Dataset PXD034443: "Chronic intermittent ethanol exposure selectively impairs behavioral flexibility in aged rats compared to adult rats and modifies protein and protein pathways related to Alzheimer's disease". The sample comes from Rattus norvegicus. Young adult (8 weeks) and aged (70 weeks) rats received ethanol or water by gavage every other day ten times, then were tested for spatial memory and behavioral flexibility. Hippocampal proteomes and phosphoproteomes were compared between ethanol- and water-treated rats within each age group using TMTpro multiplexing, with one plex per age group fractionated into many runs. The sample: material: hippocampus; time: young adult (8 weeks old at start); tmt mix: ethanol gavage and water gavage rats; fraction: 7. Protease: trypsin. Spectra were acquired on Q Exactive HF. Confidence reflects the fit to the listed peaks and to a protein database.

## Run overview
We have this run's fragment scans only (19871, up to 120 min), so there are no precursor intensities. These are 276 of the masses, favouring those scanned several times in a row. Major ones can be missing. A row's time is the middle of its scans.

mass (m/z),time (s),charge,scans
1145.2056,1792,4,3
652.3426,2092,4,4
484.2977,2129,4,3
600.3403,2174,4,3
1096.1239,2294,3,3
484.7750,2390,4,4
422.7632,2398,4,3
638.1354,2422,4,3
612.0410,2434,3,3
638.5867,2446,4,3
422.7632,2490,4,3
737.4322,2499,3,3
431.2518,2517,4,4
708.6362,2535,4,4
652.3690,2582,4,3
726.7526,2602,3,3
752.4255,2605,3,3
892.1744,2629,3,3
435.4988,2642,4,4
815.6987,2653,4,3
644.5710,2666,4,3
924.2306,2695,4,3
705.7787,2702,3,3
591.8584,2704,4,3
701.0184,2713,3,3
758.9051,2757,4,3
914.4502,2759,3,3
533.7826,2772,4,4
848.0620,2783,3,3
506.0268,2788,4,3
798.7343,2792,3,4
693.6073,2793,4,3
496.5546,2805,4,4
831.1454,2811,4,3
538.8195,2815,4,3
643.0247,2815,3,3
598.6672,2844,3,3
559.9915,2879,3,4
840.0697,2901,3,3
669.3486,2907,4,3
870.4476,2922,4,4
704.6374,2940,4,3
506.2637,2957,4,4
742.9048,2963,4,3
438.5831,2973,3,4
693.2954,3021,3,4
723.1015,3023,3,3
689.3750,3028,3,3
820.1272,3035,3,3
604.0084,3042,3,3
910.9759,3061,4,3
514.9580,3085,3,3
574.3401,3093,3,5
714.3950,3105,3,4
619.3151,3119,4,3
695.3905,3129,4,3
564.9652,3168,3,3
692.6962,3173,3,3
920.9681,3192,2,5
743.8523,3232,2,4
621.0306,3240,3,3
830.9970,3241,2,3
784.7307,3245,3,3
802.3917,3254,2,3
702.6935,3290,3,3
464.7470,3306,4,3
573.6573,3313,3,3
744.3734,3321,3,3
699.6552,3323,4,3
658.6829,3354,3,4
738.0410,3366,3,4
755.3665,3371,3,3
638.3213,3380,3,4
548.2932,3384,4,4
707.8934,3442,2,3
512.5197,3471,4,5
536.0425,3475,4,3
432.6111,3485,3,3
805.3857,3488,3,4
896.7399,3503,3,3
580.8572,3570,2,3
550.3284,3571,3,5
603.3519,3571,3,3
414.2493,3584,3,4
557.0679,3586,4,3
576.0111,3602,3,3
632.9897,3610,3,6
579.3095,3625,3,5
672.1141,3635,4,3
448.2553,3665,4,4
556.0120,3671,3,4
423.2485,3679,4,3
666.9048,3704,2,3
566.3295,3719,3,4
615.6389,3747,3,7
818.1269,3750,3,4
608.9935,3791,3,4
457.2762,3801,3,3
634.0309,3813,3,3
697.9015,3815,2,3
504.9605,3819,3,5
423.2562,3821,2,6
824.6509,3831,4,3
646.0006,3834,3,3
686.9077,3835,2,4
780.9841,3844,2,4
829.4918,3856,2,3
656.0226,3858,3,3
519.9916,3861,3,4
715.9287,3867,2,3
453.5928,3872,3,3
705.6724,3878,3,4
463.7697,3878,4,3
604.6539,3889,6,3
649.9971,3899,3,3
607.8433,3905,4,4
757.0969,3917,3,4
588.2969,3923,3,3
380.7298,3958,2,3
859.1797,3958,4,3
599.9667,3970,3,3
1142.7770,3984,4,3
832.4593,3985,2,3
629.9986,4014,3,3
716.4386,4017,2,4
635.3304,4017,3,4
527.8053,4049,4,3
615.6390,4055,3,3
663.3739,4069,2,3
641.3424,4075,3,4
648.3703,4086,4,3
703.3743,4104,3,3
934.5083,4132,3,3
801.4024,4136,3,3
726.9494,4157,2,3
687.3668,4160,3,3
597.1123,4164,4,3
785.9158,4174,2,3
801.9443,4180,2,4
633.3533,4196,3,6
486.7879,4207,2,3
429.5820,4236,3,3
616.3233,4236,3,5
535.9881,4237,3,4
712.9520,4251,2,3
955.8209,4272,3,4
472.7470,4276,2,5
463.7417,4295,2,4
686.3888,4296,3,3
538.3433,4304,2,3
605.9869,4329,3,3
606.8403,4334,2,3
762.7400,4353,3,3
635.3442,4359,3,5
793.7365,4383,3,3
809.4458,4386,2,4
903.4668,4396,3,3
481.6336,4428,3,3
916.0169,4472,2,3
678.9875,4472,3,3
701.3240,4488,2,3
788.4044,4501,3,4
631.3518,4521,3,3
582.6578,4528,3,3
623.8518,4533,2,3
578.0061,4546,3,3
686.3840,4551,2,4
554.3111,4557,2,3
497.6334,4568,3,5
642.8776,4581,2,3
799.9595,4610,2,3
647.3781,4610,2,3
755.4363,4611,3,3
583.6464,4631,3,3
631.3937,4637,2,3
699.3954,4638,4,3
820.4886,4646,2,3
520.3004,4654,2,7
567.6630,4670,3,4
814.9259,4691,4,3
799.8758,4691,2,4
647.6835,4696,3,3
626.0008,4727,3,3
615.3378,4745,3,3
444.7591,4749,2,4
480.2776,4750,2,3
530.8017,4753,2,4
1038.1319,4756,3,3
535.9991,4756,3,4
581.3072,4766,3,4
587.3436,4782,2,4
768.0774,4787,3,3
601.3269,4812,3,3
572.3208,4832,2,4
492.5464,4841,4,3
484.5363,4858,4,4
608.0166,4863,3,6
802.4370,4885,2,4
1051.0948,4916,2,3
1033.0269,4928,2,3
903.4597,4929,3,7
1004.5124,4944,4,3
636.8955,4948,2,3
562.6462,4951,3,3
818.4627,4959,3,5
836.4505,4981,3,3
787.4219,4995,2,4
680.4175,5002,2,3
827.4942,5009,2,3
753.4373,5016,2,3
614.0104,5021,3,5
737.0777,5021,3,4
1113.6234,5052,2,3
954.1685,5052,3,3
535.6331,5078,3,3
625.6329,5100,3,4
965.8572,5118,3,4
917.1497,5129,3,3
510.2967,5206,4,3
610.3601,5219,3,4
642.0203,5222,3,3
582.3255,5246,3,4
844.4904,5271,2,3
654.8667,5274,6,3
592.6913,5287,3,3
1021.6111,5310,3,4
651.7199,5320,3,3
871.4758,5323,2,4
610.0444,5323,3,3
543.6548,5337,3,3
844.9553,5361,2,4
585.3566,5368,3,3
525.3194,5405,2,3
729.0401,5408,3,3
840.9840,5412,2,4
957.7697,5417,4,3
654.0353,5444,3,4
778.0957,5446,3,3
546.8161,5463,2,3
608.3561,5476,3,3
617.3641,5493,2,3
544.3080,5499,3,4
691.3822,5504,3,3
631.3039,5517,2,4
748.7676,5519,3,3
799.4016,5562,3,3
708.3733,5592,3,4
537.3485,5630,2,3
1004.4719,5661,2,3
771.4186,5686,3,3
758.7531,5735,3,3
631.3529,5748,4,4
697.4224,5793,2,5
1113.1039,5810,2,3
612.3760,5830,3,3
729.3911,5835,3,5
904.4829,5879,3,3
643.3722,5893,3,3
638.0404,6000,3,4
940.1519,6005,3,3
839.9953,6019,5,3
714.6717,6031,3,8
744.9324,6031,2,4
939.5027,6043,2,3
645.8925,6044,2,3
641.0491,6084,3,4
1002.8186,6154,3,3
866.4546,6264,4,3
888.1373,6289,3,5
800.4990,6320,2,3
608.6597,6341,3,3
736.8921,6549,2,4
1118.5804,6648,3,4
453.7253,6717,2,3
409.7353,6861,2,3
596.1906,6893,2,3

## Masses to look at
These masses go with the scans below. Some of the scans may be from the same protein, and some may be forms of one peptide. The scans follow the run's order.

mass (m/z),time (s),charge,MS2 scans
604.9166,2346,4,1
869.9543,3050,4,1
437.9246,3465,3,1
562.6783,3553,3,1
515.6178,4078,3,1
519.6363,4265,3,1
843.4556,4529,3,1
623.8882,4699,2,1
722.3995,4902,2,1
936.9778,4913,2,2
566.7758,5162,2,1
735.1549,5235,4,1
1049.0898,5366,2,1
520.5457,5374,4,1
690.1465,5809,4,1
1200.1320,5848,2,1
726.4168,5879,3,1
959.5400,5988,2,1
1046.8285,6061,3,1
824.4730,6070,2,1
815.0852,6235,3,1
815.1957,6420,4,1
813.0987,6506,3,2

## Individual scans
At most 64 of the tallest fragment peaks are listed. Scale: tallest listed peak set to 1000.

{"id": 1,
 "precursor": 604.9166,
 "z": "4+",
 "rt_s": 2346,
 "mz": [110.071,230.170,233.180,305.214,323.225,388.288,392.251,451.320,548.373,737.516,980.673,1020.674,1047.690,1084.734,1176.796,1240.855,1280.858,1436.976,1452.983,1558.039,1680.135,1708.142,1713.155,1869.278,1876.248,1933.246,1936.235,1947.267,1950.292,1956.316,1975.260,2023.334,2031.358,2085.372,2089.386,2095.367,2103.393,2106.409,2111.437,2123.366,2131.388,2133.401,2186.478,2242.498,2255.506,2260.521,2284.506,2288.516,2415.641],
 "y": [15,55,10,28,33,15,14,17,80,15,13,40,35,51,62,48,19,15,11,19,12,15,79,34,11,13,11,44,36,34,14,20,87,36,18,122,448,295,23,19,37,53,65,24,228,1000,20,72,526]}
Likeliest peptide: [TMTpro]-K[TMTpro]AK[TMTpro]PVK[TMTpro]PK[TMTpro]
Confidence in the match: 90%
Source protein: Histone H1.0 (H1-0, P43278)
Fragment assignments: 305.214 is whole tag, 451.320 is y1, 548.373 is y2, 737.516 is b1, 980.673 is y3, 1176.796 is y5, 1240.855 is b3, 1436.976 is b5, 1680.135 is y7, 1869.278 is b6

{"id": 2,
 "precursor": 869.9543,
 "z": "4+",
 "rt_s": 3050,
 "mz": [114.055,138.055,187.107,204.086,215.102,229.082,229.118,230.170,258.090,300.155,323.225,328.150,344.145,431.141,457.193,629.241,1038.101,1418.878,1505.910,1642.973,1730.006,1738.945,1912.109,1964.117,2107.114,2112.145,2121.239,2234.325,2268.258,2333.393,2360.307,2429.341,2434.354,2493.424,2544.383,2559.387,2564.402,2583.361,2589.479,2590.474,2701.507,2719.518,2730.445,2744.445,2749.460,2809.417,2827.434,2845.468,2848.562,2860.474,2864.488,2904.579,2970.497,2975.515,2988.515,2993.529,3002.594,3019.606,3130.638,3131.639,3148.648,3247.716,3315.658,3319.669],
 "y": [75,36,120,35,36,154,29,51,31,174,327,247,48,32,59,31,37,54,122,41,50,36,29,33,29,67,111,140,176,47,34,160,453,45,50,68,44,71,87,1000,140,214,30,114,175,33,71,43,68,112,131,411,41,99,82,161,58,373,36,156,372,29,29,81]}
Likeliest peptide: no confident match

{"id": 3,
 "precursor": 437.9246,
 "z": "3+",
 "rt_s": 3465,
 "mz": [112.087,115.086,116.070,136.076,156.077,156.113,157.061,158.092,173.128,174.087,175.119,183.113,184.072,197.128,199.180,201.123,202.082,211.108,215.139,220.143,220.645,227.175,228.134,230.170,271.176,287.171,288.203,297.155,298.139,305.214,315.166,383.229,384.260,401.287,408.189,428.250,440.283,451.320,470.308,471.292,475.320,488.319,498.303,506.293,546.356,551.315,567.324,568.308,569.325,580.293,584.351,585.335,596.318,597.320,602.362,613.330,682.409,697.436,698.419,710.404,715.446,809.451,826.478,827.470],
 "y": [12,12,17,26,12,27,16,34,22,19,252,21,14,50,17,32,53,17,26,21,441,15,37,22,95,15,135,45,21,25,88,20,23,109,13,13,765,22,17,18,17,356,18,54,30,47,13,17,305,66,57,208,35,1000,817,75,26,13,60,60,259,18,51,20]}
Likeliest peptide: [TMTpro]-YEINSLIR
Confidence in the match: 99%
Source protein: Versican core protein (Fragments) (Vcan, Q9ERB4)
Fragment assignments: 112.087 is immonium R-NH3, 136.076 is immonium Y, 158.092 is y1-NH3, 173.128 is internal SL-CO, 174.087 is internal NS-CO, 175.119 is y1, 183.113 is internal SL-H2O, 184.072 is internal NS-H2O, 199.180 is internal LI-CO, 201.123 is internal SL, 202.082 is internal NS, 227.175 is internal LI, 228.134 is internal IN, 271.176 is y2-NH3, 288.203 is y2, 297.155 is internal INS-H2O, 305.214 is whole tag, 315.166 is internal INS, 384.260 is y3-NH3, 401.287 is y3, 428.250 is internal INSL, 440.283 is a1, 470.308 is y4-H2O, 471.292 is y4-NH3, 488.319 is y4, 569.325 is a2, 584.351 is y5-H2O, 585.335 is y5-NH3, 597.320 is b2, 602.362 is y5, 682.409 is a3, 697.436 is y6-H2O, 698.419 is y6-NH3, 710.404 is b3, 715.446 is y6, 826.478 is y7-H2O, 827.470 is y7-NH3

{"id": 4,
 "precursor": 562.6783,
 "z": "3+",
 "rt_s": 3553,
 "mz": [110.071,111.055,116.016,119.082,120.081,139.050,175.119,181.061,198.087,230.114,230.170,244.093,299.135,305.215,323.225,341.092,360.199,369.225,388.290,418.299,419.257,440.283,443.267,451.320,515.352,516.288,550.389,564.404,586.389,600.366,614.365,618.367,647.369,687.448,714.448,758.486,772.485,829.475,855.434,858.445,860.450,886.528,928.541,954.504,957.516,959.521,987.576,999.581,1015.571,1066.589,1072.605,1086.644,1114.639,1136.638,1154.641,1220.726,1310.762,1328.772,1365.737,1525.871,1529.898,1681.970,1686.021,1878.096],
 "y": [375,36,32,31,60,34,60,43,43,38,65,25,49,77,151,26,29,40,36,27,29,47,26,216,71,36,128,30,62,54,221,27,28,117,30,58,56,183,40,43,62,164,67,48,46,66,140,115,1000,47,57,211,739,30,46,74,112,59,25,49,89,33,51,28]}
Likeliest peptide: [TMTpro]-PLAQDVAHVK[TMTpro]
Confidence in the match: 99%
Source protein: Protein FAM234A (Fam234a, Q5M7W6)
Fragment assignments: 110.071 is immonium H, 305.215 is whole tag, 451.320 is y1, 515.352 is b2, 550.389 is y2, 586.389 is b3, 687.448 is y3, 714.448 is b4, 758.486 is y4, 829.475 is b5, 928.541 is b6, 999.581 is b7, 1136.638 is b8, 1154.641 is y8-NH3, 1686.021 is precursor

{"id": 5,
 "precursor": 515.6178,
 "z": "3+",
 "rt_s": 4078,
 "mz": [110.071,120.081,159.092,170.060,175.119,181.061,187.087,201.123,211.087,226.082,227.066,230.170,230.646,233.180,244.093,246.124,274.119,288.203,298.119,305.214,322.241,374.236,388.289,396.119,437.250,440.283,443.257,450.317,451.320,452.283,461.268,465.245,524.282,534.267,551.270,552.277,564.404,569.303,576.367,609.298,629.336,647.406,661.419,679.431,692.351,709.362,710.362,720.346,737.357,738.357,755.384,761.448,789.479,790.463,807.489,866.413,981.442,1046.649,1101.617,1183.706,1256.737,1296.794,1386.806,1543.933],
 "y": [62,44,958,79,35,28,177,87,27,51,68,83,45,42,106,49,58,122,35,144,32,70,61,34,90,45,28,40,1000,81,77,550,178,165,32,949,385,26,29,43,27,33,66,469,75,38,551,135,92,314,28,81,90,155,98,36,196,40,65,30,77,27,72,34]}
Likeliest peptide: [TMTpro]-C[Carbamidomethyl]SWQDLK[TMTpro]
Confidence in the match: 99%
Source protein: Serine and arginine rich splicing factor 4 (Srsf4, G3V798)
Fragment assignments: 159.092 is immonium W, 244.093 is internal QD, 246.124 is internal SW-CO, 274.119 is internal SW, 305.214 is whole tag, 437.250 is a1, 451.320 is y1, 465.245 is b1, 524.282 is a2, 534.267 is b2-H2O, 552.277 is b2, 564.404 is y2, 661.419 is y3-H2O, 679.431 is y3, 710.362 is a3, 720.346 is b3-H2O, 738.357 is b3, 789.479 is y4-H2O, 790.463 is y4-NH3, 807.489 is y4, 866.413 is b4, 981.442 is b5

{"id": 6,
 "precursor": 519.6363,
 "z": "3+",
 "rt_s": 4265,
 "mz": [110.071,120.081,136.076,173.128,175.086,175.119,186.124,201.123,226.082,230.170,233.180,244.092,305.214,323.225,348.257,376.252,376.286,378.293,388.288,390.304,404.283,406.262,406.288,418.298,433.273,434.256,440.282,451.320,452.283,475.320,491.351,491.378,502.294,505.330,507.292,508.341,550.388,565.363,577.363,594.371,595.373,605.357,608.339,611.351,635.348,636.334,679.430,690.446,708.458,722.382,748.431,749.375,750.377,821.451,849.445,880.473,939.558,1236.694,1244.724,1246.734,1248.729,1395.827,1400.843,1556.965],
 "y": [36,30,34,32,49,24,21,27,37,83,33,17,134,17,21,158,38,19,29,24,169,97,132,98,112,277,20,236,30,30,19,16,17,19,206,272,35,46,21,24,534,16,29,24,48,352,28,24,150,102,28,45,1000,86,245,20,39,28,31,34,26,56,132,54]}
Likeliest peptide: [TMTpro]-AMENVLSGK[TMTpro]
Confidence in the match: 99%
Source protein: NADH dehydrogenase [ubiquinone] 1 alpha subcomplex subunit 2 (Ndufa2, D3ZS58)
Fragment assignments: 173.128 is internal LS-CO, 201.123 is internal LS, 226.082 is internal EN-H2O, 244.092 is internal EN, 305.214 is whole tag, 348.257 is a1, 376.252 is b1, 451.320 is y1, 452.283 is y6-H2O(2+), 507.292 is b2, 508.341 is y2, 577.363 is y3-H2O, 595.373 is y3, 608.339 is a3, 636.334 is b3, 690.446 is y4-H2O, 708.458 is y4, 722.382 is a4, 750.377 is b4, 821.451 is a5, 849.445 is b5

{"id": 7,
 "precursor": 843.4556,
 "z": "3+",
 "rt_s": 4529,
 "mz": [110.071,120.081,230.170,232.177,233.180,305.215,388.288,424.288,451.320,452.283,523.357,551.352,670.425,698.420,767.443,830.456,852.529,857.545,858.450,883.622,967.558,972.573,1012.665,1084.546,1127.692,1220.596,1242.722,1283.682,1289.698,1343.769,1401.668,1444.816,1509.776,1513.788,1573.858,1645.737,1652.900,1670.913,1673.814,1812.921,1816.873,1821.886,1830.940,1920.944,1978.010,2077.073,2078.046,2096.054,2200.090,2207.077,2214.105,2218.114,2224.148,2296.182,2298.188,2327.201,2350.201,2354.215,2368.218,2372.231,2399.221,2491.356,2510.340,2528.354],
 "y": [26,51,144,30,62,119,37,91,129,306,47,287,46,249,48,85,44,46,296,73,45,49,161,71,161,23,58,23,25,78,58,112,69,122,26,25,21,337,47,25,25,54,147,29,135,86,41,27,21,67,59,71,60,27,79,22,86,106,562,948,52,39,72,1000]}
Likeliest peptide: [TMTpro]-FVFC[Carbamidomethyl]PETTDDEK[TMTpro]K[TMTpro]
Confidence in the match: 99%
Source protein: RAB guanine nucleotide exchange factor 1 (Rabgef1, A0A8I6ABA8)
Fragment assignments: 120.081 is immonium F, 305.215 is whole tag, 424.288 is a1, 451.320 is y1, 452.283 is b1, 523.357 is a2, 551.352 is b2, 670.425 is a3, 698.420 is b3, 830.456 is a4, 858.450 is b4, 883.622 is y2, 1012.665 is y3, 1084.546 is b6, 1127.692 is y4, 1242.722 is y5, 1343.769 is y6, 1401.668 is b9, 1444.816 is y7, 1573.858 is y8, 1645.737 is b11, 1652.900 is y9-H2O, 1670.913 is y9, 1812.921 is y10-H2O, 1830.940 is y10, 1978.010 is y11, 2077.073 is y12, 2078.046 is b12, 2528.354 is precursor

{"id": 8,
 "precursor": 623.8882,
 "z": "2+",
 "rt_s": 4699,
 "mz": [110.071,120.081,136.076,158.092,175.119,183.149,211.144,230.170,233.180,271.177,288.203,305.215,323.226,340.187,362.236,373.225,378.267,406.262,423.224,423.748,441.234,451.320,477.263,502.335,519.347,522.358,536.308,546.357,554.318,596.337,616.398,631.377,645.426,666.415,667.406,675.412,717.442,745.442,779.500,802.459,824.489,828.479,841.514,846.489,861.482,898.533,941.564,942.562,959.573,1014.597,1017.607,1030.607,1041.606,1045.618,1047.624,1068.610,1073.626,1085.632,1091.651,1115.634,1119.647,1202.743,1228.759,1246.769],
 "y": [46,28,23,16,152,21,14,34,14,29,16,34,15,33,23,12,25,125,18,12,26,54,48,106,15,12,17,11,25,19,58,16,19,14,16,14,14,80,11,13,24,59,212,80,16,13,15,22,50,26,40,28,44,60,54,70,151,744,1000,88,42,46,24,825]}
Likeliest peptide: [TMTpro]-TPIETLIR
Confidence in the match: 99%
Source protein: COUP transcription factor 2 (Nr2f2, O09018) (or a close relative)
Fragment assignments: 158.092 is y1-NH3, 175.119 is y1, 271.177 is y2-NH3, 288.203 is y2, 305.215 is whole tag, 340.187 is internal PIE, 378.267 is a1, 406.262 is b1, 441.234 is internal PIET, 502.335 is y4, 554.318 is internal PIETL, 616.398 is b3, 631.377 is y5, 667.406 is internal PIETLI, 717.442 is a4, 745.442 is b4, 824.489 is y7-NH3, 828.479 is b5-H2O, 841.514 is y7, 846.489 is b5, 941.564 is b6-H2O, 959.573 is b6, 1246.769 is precursor

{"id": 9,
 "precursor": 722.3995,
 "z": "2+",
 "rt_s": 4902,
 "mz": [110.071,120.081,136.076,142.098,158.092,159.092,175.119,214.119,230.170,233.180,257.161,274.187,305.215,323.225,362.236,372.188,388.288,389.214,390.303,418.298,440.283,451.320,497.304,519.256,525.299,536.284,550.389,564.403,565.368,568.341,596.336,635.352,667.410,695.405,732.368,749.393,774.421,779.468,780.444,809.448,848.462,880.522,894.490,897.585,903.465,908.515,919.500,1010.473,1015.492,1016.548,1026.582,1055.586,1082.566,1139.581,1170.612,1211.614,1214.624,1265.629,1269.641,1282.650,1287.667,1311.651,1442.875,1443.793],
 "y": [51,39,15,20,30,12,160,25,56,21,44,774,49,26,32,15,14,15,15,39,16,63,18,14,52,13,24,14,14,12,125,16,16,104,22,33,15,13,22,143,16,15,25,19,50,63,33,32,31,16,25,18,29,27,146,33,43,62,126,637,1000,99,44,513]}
Likeliest peptide: [TMTpro]-GYAVNVFDVR
Confidence in the match: 99%
Source protein: Sterol-4-alpha-carboxylate 3-dehydrogenase, decarboxylating (Nsdhl, Q5PPL3)
Fragment assignments: 120.081 is immonium F, 136.076 is immonium Y, 158.092 is y1-NH3, 175.119 is y1, 257.161 is y2-NH3, 274.187 is y2, 305.215 is whole tag, 362.236 is b1, 372.188 is y3-NH3, 389.214 is y3, 497.304 is a2, 519.256 is y4-NH3, 525.299 is b2, 536.284 is y4, 568.341 is a3, 596.336 is b3, 635.352 is y5, 667.410 is a4, 695.405 is b4, 732.368 is y6-NH3, 749.393 is y6, 809.448 is b5, 848.462 is y7, 880.522 is a6, 908.515 is b6, 919.500 is y8, 1055.586 is b7, 1082.566 is y9, 1170.612 is b8, 1443.793 is precursor

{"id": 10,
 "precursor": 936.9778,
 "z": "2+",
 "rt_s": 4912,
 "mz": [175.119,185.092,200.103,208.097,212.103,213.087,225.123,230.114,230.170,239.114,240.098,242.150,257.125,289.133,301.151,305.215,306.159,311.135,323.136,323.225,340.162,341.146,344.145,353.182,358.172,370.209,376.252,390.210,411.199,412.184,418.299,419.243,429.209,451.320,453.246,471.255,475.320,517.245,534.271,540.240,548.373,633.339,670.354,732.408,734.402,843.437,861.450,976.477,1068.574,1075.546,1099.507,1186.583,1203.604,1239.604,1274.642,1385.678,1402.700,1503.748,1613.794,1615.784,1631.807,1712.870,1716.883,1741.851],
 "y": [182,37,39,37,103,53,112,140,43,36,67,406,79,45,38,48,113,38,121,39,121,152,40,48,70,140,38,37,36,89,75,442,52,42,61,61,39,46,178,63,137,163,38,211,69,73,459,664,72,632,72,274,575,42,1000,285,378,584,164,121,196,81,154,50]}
Likeliest peptide: no peptide assigned

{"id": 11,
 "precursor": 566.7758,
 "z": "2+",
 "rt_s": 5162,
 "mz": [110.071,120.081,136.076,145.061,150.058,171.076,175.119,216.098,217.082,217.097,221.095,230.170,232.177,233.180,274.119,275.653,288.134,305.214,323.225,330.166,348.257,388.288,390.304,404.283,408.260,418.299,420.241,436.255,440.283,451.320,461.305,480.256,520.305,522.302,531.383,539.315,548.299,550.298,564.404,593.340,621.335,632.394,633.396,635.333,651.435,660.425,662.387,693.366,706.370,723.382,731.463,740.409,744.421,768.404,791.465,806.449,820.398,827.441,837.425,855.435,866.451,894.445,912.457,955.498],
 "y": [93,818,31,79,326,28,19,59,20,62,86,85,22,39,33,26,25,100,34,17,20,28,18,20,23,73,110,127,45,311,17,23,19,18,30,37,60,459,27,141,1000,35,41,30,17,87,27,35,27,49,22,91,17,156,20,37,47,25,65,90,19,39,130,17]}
Likeliest peptide: [TMTpro]-MNAFSGAM
Confidence in the match: 99%
Source protein: Ethylmalonyl-CoA decarboxylase (Echdc1, Q6AYG5)
Fragment assignments: 120.081 is immonium F, 145.061 is internal SG, 150.058 is y1, 216.098 is internal SGA, 221.095 is y2, 305.214 is whole tag, 408.260 is a1, 436.255 is b1, 522.302 is a2, 550.298 is b2, 593.340 is a3, 621.335 is b3, 740.409 is a4, 768.404 is b4, 827.441 is a5, 837.425 is b5-H2O, 855.435 is b5, 894.445 is b6-H2O, 912.457 is b6

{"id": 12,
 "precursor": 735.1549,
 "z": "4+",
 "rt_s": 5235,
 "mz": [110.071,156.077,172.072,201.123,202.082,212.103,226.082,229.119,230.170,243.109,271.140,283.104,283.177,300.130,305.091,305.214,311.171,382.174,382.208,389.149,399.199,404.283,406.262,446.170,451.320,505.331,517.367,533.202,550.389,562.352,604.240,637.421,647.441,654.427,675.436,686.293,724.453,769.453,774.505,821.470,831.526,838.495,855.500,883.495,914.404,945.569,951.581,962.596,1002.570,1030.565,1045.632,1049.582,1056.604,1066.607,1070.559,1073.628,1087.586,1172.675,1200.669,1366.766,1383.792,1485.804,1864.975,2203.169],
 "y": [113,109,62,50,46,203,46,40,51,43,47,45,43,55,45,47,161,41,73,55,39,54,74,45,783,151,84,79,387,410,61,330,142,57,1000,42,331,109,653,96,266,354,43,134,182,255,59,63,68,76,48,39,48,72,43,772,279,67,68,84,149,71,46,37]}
Likeliest peptide: [TMTpro]-TVGIVGNQPNVASGC[Carbamidomethyl]LDINSSVK[TMTpro]
Confidence in the match: 99%
Source protein: Propionyl-CoA carboxylase beta chain, mitochondrial (Pccb, A6I2G1)
Fragment assignments: 172.072 is internal GN, 201.123 is internal LD-CO, 202.082 is internal NS, 212.103 is internal PN, 229.119 is internal LD, 243.109 is internal NQ, 271.140 is internal VGN, 300.130 is internal GNQ, 305.091 is internal SGC[Carbamidomethyl], 305.214 is whole tag, 311.171 is internal PNV, 382.208 is internal PNVA, 389.149 is internal C[Carbamidomethyl]LD, 399.199 is internal VGNQ, 406.262 is b1, 446.170 is internal GC[Carbamidomethyl]LD, 451.320 is y1, 505.331 is b2, 550.389 is y2, 562.352 is b3, 637.421 is y3, 647.441 is a4, 675.436 is b4, 724.453 is y4, 774.505 is b5, 821.470 is y5-NH3, 831.526 is b6, 838.495 is y5, 945.569 is b7, 951.581 is y6, 1045.632 is a8, 1049.582 is y7-NH3, 1056.604 is b8-NH3, 1066.607 is y7, 1073.628 is b8, 1366.766 is b11-NH3, 1383.792 is b11, 1864.975 is y15

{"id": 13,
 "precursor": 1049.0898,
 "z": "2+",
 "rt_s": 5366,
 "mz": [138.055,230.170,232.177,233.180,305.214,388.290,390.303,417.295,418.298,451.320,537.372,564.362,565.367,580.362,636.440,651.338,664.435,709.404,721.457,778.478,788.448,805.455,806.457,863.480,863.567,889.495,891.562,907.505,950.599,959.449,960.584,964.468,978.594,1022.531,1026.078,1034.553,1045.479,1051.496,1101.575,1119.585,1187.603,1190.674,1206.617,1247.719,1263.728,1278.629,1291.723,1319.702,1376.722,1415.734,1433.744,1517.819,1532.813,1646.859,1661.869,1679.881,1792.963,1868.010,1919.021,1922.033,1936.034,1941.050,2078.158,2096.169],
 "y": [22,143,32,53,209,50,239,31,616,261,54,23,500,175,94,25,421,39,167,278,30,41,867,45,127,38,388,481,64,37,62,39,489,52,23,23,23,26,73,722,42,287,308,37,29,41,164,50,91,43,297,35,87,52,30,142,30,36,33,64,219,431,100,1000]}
Likeliest peptide: [TMTpro]-IFVGGLSPDTPEEK[TMTpro]
Confidence in the match: 99%
Source protein: Heterogeneous nuclear ribonucleoprotein D0 (Hnrnpd, Q9JJ54)
Fragment assignments: 305.214 is whole tag, 390.303 is a1, 418.298 is b1, 451.320 is y1, 537.372 is a2, 565.367 is b2, 580.362 is y2, 636.440 is a3, 664.435 is b3, 709.404 is y3, 721.457 is b4, 778.478 is b5, 788.448 is y4-H2O, 806.457 is y4, 863.567 is a6, 889.495 is y5-H2O, 891.562 is b6, 907.505 is y5, 950.599 is a7, 960.584 is b7-H2O, 978.594 is b7, 1022.531 is y6, 1101.575 is y7-H2O, 1119.585 is y7, 1190.674 is b9, 1206.617 is y8, 1263.728 is a10, 1291.723 is b10, 1319.702 is y9, 1376.722 is y10, 1415.734 is y11-H2O, 1433.744 is y11, 1517.819 is b12, 1532.813 is y12, 1646.859 is b13, 1661.869 is y13-H2O, 1679.881 is y13

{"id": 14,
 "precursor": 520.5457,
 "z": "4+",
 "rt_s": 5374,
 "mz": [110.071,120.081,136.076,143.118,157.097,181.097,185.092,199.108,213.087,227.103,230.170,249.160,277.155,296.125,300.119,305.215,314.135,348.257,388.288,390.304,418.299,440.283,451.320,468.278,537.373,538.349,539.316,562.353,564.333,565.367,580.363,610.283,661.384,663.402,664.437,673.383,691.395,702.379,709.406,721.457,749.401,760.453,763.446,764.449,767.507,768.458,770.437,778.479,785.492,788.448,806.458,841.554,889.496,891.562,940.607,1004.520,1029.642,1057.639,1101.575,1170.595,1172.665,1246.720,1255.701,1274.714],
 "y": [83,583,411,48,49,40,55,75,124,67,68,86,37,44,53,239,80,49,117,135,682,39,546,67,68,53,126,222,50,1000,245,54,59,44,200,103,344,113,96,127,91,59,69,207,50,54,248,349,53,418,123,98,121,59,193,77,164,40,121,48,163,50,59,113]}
Likeliest peptide: no peptide assigned

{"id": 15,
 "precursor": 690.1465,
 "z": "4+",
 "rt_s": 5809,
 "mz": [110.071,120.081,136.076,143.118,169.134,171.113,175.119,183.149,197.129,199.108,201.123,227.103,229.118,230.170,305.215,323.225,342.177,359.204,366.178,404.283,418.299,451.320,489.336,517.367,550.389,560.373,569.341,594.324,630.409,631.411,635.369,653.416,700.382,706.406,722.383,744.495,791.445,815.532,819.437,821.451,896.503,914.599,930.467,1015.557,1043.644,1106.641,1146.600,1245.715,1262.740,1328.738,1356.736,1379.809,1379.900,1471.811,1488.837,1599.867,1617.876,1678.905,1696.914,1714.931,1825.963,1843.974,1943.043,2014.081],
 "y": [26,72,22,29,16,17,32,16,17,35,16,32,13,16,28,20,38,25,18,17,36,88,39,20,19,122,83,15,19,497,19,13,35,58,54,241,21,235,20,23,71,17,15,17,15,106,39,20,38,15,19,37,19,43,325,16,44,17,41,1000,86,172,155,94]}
Likeliest peptide: [TMTpro]-LAAALAVEPEPERPIPVMPLPSR
Confidence in the match: 99%
Source protein: Adenylyltransferase and sulfurtransferase MOCS3 (Mocs3, A0ABK0L1R3)
Fragment assignments: 143.118 is internal AV-CO, 169.134 is internal PV-CO, 171.113 is internal AV, 175.119 is y1, 197.129 is internal PV, 199.108 is internal EP-CO, 201.123 is internal VE-CO, 227.103 is internal EP, 229.118 is internal VE, 305.215 is whole tag, 342.177 is y3-NH3, 359.204 is y3, 418.299 is b1, 489.336 is b2, 560.373 is b3, 569.341 is y5, 631.411 is b4, 700.382 is y6, 744.495 is b5, 815.532 is b6, 896.503 is y8, 914.599 is b7, 1043.644 is b8, 1106.641 is y10, 1245.715 is y11-NH3, 1262.740 is y11, 1471.811 is y13-NH3, 1488.837 is y13, 1599.867 is y14-H2O, 1617.876 is y14, 1696.914 is y15-H2O, 1714.931 is y15, 1825.963 is y16-H2O, 1843.974 is y16, 1943.043 is y17, 2014.081 is y18

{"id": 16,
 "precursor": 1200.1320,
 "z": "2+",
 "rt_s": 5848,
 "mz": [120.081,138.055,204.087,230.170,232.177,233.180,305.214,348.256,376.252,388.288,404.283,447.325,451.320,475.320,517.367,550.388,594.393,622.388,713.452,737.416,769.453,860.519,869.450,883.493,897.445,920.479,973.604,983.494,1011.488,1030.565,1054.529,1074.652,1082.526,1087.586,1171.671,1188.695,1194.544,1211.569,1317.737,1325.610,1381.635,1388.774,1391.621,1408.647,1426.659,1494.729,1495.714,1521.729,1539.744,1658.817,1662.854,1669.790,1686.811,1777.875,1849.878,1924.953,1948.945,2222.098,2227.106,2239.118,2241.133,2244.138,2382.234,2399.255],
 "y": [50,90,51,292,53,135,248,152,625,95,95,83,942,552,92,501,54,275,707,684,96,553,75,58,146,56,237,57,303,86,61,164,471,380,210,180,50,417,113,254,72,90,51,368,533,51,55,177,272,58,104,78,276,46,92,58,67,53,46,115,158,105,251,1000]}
Likeliest peptide: [TMTpro]-AVFDC[Carbamidomethyl]NAENTLFYVK[TMTpro]
Confidence in the match: 99%
Source protein: P2Y purinoceptor 12 (P2ry12, Q9EPX4)
Fragment assignments: 120.081 is immonium F, 305.214 is whole tag, 348.256 is a1, 376.252 is b1, 447.325 is a2, 451.320 is y1, 475.320 is b2, 550.388 is y2, 594.393 is a3, 622.388 is b3, 713.452 is y3, 737.416 is b4, 860.519 is y4, 869.450 is a5, 897.445 is b5, 973.604 is y5, 983.494 is a6, 1011.488 is b6, 1054.529 is a7, 1074.652 is y6, 1082.526 is b7, 1171.671 is y7-NH3, 1188.695 is y7, 1194.544 is b8-NH3, 1211.569 is b8, 1317.737 is y8, 1325.610 is b9, 1388.774 is y9, 1408.647 is b10-H2O, 1426.659 is b10, 1521.729 is b11-H2O, 1539.744 is b11, 1658.817 is a12, 1662.854 is y11, 1669.790 is b12-NH3, 1686.811 is b12, 1777.875 is y12, 1849.878 is b13, 1924.953 is y13, 1948.945 is b14, 2399.255 is precursor

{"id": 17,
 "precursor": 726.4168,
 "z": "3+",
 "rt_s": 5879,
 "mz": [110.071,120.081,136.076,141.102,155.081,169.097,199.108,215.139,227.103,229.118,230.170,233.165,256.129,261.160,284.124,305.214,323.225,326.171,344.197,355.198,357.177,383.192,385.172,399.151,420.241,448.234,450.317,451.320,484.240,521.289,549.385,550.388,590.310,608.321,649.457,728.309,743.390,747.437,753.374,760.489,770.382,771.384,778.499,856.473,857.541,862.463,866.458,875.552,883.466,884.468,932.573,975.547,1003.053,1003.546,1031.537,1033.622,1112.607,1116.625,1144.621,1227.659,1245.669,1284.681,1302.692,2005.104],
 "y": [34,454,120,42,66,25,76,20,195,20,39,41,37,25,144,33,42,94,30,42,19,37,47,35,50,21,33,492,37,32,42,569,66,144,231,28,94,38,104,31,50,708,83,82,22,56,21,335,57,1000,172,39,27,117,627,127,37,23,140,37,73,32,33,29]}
Likeliest peptide: [TMTpro]-DTSYLFITGPEVVK[TMTpro]
Confidence in the match: 99%
Source protein: Propionyl-CoA carboxylase beta chain, mitochondrial (Pccb, A6I2G1)
Fragment assignments: 120.081 is immonium F, 136.076 is immonium Y, 155.081 is internal GP, 199.108 is internal PE-CO, 215.139 is internal IT, 227.103 is internal PE, 229.118 is internal EV, 233.165 is internal LF-CO, 256.129 is internal TGP, 261.160 is internal LF, 284.124 is internal GPE, 305.214 is whole tag, 326.171 is internal PEV, 383.192 is internal GPEV, 385.172 is internal TGPE, 420.241 is b1, 451.320 is y1, 521.289 is b2, 550.388 is y2, 590.310 is b3-H2O, 608.321 is b3, 649.457 is y3, 743.390 is a4, 753.374 is b4-H2O, 760.489 is y4-H2O, 771.384 is b4, 778.499 is y4, 856.473 is a5, 857.541 is y5-H2O, 866.458 is b5-H2O, 875.552 is y5, 884.468 is b5, 932.573 is y6, 1003.546 is a6, 1031.537 is b6, 1033.622 is y7, 1116.625 is a7, 1144.621 is b7, 1227.659 is b8-H2O, 1245.669 is b8, 1284.681 is b9-H2O, 1302.692 is b9

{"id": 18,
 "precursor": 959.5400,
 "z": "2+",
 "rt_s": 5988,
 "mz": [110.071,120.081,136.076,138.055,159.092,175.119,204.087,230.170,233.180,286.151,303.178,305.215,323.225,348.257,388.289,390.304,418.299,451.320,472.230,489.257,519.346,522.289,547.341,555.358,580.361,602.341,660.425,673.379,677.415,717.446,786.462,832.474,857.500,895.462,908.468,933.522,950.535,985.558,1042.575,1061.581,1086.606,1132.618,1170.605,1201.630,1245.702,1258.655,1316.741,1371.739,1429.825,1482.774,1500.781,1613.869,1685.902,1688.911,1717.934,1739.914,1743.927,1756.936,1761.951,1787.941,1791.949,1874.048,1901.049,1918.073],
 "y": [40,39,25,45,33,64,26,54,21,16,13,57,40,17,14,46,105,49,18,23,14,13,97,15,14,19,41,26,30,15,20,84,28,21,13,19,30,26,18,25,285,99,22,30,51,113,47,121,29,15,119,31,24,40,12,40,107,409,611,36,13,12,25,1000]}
Likeliest peptide: [TMTpro]-LELGDTQALALWQR
Confidence in the match: 99%
Source protein: Probable arginine--tRNA ligase, mitochondrial (Rars2, B0BNA3)
Fragment assignments: 159.092 is immonium W, 175.119 is y1, 286.151 is y2-NH3, 303.178 is y2, 305.215 is whole tag, 390.304 is a1, 418.299 is b1, 472.230 is y3-NH3, 489.257 is y3, 519.346 is a2, 547.341 is b2, 602.341 is y4, 660.425 is b3, 673.379 is y5, 717.446 is b4, 786.462 is y6, 832.474 is b5, 857.500 is y7, 933.522 is b6, 950.535 is precursor-H2O(2+), 985.558 is y8, 1061.581 is b7, 1086.606 is y9, 1132.618 is b8, 1201.630 is y10, 1245.702 is b9, 1258.655 is y11, 1316.741 is b10, 1371.739 is y12, 1429.825 is b11, 1482.774 is y13-H2O, 1500.781 is y13, 1918.073 is precursor

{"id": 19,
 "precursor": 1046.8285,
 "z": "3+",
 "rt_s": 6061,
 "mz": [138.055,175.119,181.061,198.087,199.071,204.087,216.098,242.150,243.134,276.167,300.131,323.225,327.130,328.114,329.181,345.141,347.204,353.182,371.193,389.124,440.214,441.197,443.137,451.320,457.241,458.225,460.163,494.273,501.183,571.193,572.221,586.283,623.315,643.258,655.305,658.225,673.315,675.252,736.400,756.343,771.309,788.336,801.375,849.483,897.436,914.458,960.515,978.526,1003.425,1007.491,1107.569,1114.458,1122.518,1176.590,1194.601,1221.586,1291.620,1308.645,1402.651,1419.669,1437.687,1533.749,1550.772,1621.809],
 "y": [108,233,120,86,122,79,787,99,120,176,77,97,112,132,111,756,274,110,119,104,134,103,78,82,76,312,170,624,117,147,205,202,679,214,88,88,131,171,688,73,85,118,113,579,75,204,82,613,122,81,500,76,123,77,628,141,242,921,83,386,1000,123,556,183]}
Likeliest peptide: SQELQSQLSQC[Carbamidomethyl]NNALENSEELLEFATR
Confidence in the match: 99%
Source protein: Fibronectin type III and SPRY domain containing 1-like (Fsd1l, A0A0G2JZ60)
Fragment assignments: 175.119 is y1, 198.087 is b2-H2O, 199.071 is b2-NH3, 216.098 is b2, 242.150 is internal LQ, 243.134 is internal EL, 276.167 is y2, 300.131 is internal NNA, 327.130 is b3-H2O, 328.114 is b3-NH3, 329.181 is internal LQS, 345.141 is b3, 347.204 is y3, 353.182 is internal QEL-H2O, 371.193 is internal QEL, 389.124 is internal C[Carbamidomethyl]NN, 440.214 is b4-H2O, 441.197 is b4-NH3, 457.241 is internal LQSQ, 458.225 is b4, 460.163 is internal C[Carbamidomethyl]NNA, 494.273 is y4, 586.283 is b5, 623.315 is y5, 655.305 is b6-H2O, 673.315 is b6, 736.400 is y6, 801.375 is b7, 849.483 is y7, 897.436 is b8-NH3, 914.458 is b8, 960.515 is y8-H2O, 978.526 is y8, 1107.569 is y9, 1176.590 is y10-H2O, 1194.601 is y10, 1291.620 is y11-NH3, 1308.645 is y11, 1419.669 is y12-H2O, 1437.687 is y12, 1533.749 is y13-NH3, 1550.772 is y13, 1621.809 is y14

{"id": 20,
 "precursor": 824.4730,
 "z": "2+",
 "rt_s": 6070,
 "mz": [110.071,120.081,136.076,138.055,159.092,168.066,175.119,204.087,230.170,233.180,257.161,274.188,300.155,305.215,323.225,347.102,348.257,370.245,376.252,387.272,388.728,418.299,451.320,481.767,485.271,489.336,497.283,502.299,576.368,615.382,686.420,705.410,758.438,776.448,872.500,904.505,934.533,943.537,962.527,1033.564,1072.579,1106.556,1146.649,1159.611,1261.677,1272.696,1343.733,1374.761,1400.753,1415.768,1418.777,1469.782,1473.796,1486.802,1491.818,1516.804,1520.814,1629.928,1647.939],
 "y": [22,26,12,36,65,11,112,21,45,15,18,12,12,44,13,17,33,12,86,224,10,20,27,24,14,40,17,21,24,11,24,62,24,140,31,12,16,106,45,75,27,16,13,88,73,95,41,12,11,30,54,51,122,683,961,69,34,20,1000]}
Likeliest peptide: [TMTpro]-ALSEAWALDLVR
Confidence in the match: 99%
Source protein: Adenylyltransferase and sulfurtransferase MOCS3 (Mocs3, A0ABK0L1R3)
Fragment assignments: 159.092 is immonium W, 175.119 is y1, 257.161 is y2-NH3, 274.188 is y2, 300.155 is internal ALD, 305.215 is whole tag, 348.257 is a1, 370.245 is y3-NH3, 376.252 is b1, 387.272 is y3, 485.271 is y4-NH3, 489.336 is b2, 502.299 is y4, 576.368 is b3, 615.382 is y5, 686.420 is y6, 705.410 is b4, 758.438 is b5-H2O, 776.448 is b5, 872.500 is y7, 934.533 is a6, 943.537 is y8, 962.527 is b6, 1033.564 is b7, 1072.579 is y9, 1146.649 is b8, 1159.611 is y10, 1261.677 is b9, 1272.696 is y11, 1374.761 is b10, 1647.939 is precursor

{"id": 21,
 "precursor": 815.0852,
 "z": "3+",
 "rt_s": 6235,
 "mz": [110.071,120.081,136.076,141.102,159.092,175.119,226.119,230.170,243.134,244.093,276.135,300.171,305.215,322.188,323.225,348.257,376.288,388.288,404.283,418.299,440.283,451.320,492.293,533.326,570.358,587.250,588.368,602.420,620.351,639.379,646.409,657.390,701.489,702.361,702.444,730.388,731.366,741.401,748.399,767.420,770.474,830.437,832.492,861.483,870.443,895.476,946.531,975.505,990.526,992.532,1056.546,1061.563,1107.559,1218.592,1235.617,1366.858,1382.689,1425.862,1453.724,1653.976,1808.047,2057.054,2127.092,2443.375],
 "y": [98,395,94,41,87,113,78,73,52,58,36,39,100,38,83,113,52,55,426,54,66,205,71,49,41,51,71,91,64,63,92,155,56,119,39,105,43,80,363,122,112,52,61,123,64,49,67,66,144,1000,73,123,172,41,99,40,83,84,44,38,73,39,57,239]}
Likeliest peptide: [TMTpro]-VPSC[Carbamidomethyl]LEAFQDPQFQGLFR
Confidence in the match: 99%
Source protein: Adaptor related protein complex 5 subunit zeta 1 (AABR07035428.2, A0ABK0LWU2)
Fragment assignments: 120.081 is immonium F, 175.119 is y1, 226.119 is internal PQ, 243.134 is internal LE, 244.093 is internal QD, 276.135 is internal FQ, 305.215 is whole tag, 322.188 is y2, 376.288 is a1, 404.283 is b1, 492.293 is y4, 570.358 is b3-H2O, 587.250 is internal PSC[Carbamidomethyl]LE, 588.368 is b3, 620.351 is y5, 730.388 is b4-H2O, 748.399 is b4, 767.420 is y6, 861.483 is b5, 895.476 is y7, 975.505 is y8-NH3, 990.526 is b6, 992.532 is y8, 1061.563 is b7, 1107.559 is y9, 1218.592 is y10-NH3, 1235.617 is y10, 1382.689 is y11, 1453.724 is y12

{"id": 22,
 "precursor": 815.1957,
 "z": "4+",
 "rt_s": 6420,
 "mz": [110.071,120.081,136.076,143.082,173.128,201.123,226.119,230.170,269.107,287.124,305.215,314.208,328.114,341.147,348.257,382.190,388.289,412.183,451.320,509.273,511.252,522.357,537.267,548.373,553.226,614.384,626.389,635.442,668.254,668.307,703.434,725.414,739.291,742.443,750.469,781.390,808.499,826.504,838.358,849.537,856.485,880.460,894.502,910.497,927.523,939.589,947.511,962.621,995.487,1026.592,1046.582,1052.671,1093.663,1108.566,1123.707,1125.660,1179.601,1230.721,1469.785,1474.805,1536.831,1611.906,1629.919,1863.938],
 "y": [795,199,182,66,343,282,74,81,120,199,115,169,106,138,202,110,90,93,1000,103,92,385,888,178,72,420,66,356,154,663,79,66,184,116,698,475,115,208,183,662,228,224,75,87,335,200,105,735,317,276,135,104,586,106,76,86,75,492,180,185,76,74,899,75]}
Likeliest peptide: TVLLSLQALLAAAEPDDPQDAVVANQYK[TMTpro]
Confidence in the match: 99%
Source protein: Ubiquitin-conjugating enzyme E2 K (Ube2k, A0A8I6A356)
Fragment assignments: 136.076 is immonium Y, 173.128 is a2, 201.123 is b2, 305.215 is whole tag, 314.208 is b3, 328.114 is internal PDD, 341.147 is internal DPQ, 412.183 is internal PQDA, 451.320 is y1, 511.252 is internal PQDAV, 553.226 is internal PDDPQ, 614.384 is y2, 668.254 is internal PDDPQD, 725.414 is y3-NH3, 742.443 is y3, 808.499 is b8-H2O, 826.504 is b8, 856.485 is y4, 910.497 is y5-NH3, 927.523 is y5, 939.589 is b9, 1026.592 is y6, 1052.671 is b10, 1123.707 is b11, 1125.660 is y7, 1536.831 is y11, 1863.938 is y14

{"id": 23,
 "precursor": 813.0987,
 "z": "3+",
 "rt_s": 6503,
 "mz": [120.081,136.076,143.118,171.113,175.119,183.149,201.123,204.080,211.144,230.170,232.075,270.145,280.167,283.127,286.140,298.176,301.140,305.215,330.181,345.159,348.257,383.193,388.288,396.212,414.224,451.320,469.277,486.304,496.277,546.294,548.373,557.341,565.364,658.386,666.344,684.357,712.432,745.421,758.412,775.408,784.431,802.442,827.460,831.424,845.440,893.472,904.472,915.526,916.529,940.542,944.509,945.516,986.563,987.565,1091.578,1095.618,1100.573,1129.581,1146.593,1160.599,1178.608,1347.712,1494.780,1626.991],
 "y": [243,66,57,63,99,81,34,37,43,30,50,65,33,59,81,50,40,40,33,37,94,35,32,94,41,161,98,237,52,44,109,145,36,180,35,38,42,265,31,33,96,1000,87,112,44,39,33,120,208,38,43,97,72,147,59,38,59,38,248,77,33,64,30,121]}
Likeliest peptide: VADPISTFLFSIC[Carbamidomethyl]ALGSTAPTLR
Confidence in the match: 99%
Source protein: Probable proton-coupled zinc antiporter SLC30A3 (Slc30a3, Q6QIX3)
Fragment assignments: 120.081 is immonium F, 143.118 is a2, 171.113 is b2, 175.119 is y1, 183.149 is internal PI-CO, 201.123 is internal IS, 204.080 is internal C[Carbamidomethyl]A-CO, 211.144 is internal PI, 232.075 is internal C[Carbamidomethyl]A, 270.145 is internal TAP, 280.167 is internal PIS-H2O, 286.140 is b3, 298.176 is internal PIS, 345.159 is internal IC[Carbamidomethyl]A, 383.193 is b4, 469.277 is y4-NH3, 486.304 is y4, 496.277 is b5, 546.294 is internal PISTF, 557.341 is y5, 658.386 is y6, 666.344 is b7-H2O, 684.357 is b7, 745.421 is y7, 784.431 is y8-H2O, 802.442 is y8, 831.424 is b8, 915.526 is y9, 944.509 is b9, 986.563 is y10, 1091.578 is b10, 1146.593 is y11, 1160.599 is b11-H2O, 1178.608 is b11

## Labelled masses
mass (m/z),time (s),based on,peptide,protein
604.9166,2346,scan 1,[TMTpro]-K[TMTpro]AK[TMTpro]PVK[TMTpro]PK[TMTpro],H1-0
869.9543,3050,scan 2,not assigned,-
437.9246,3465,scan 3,[TMTpro]-YEINSLIR,Vcan
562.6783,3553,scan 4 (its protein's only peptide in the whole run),[TMTpro]-PLAQDVAHVK[TMTpro],Fam234a (rests on one peptide)
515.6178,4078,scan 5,[TMTpro]-C[Carbamidomethyl]SWQDLK[TMTpro],Srsf4
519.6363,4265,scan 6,[TMTpro]-AMENVLSGK[TMTpro],Ndufa2
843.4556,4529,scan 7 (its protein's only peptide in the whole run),[TMTpro]-FVFC[Carbamidomethyl]PETTDDEK[TMTpro]K[TMTpro],Rabgef1 (rests on one peptide)
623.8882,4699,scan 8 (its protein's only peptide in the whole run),[TMTpro]-TPIETLIR,Nr2f2 (or a close relative) (rests on one peptide)
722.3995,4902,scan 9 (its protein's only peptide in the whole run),[TMTpro]-GYAVNVFDVR,Nsdhl (rests on one peptide)
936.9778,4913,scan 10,not assigned,-
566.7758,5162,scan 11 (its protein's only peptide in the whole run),[TMTpro]-MNAFSGAM,Echdc1 (rests on one peptide)
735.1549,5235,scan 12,[TMTpro]-TVGIVGNQPNVASGC[Carbamidomethyl]LDINSSVK[TMTpro],Pccb
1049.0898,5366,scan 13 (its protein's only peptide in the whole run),[TMTpro]-IFVGGLSPDTPEEK[TMTpro],Hnrnpd (rests on one peptide)
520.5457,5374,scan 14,not assigned,-
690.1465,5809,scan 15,[TMTpro]-LAAALAVEPEPERPIPVMPLPSR,Mocs3
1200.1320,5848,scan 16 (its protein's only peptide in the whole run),[TMTpro]-AVFDC[Carbamidomethyl]NAENTLFYVK[TMTpro],P2ry12 (rests on one peptide)
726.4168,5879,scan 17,[TMTpro]-DTSYLFITGPEVVK[TMTpro],Pccb
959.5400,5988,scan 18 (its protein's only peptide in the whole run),[TMTpro]-LELGDTQALALWQR,Rars2 (rests on one peptide)
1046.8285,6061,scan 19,SQELQSQLSQC[Carbamidomethyl]NNALENSEELLEFATR,Fsd1l
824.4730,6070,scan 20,[TMTpro]-ALSEAWALDLVR,Mocs3
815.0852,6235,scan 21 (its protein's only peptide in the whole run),[TMTpro]-VPSC[Carbamidomethyl]LEAFQDPQFQGLFR,Adaptor related protein complex 5 subunit zeta 1 (A0ABK0LWU2) (rests on one peptide)
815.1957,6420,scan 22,TVLLSLQALLAAAEPDDPQDAVVANQYK[TMTpro],Ube2k
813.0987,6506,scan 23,VADPISTFLFSIC[Carbamidomethyl]ALGSTAPTLR,Slc30a3

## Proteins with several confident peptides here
- Scans 12 and 17: 2 peptides of Propionyl-CoA carboxylase beta chain, mitochondrial (Pccb, A6I2G1). These scans cover residues 221-234 and 353-375 of its 541 residues.
- Scans 15 and 20: 2 peptides of Adenylyltransferase and sulfurtransferase MOCS3 (Mocs3, A0ABK0L1R3). These scans cover residues 122-144 and 252-263 of its 552 residues.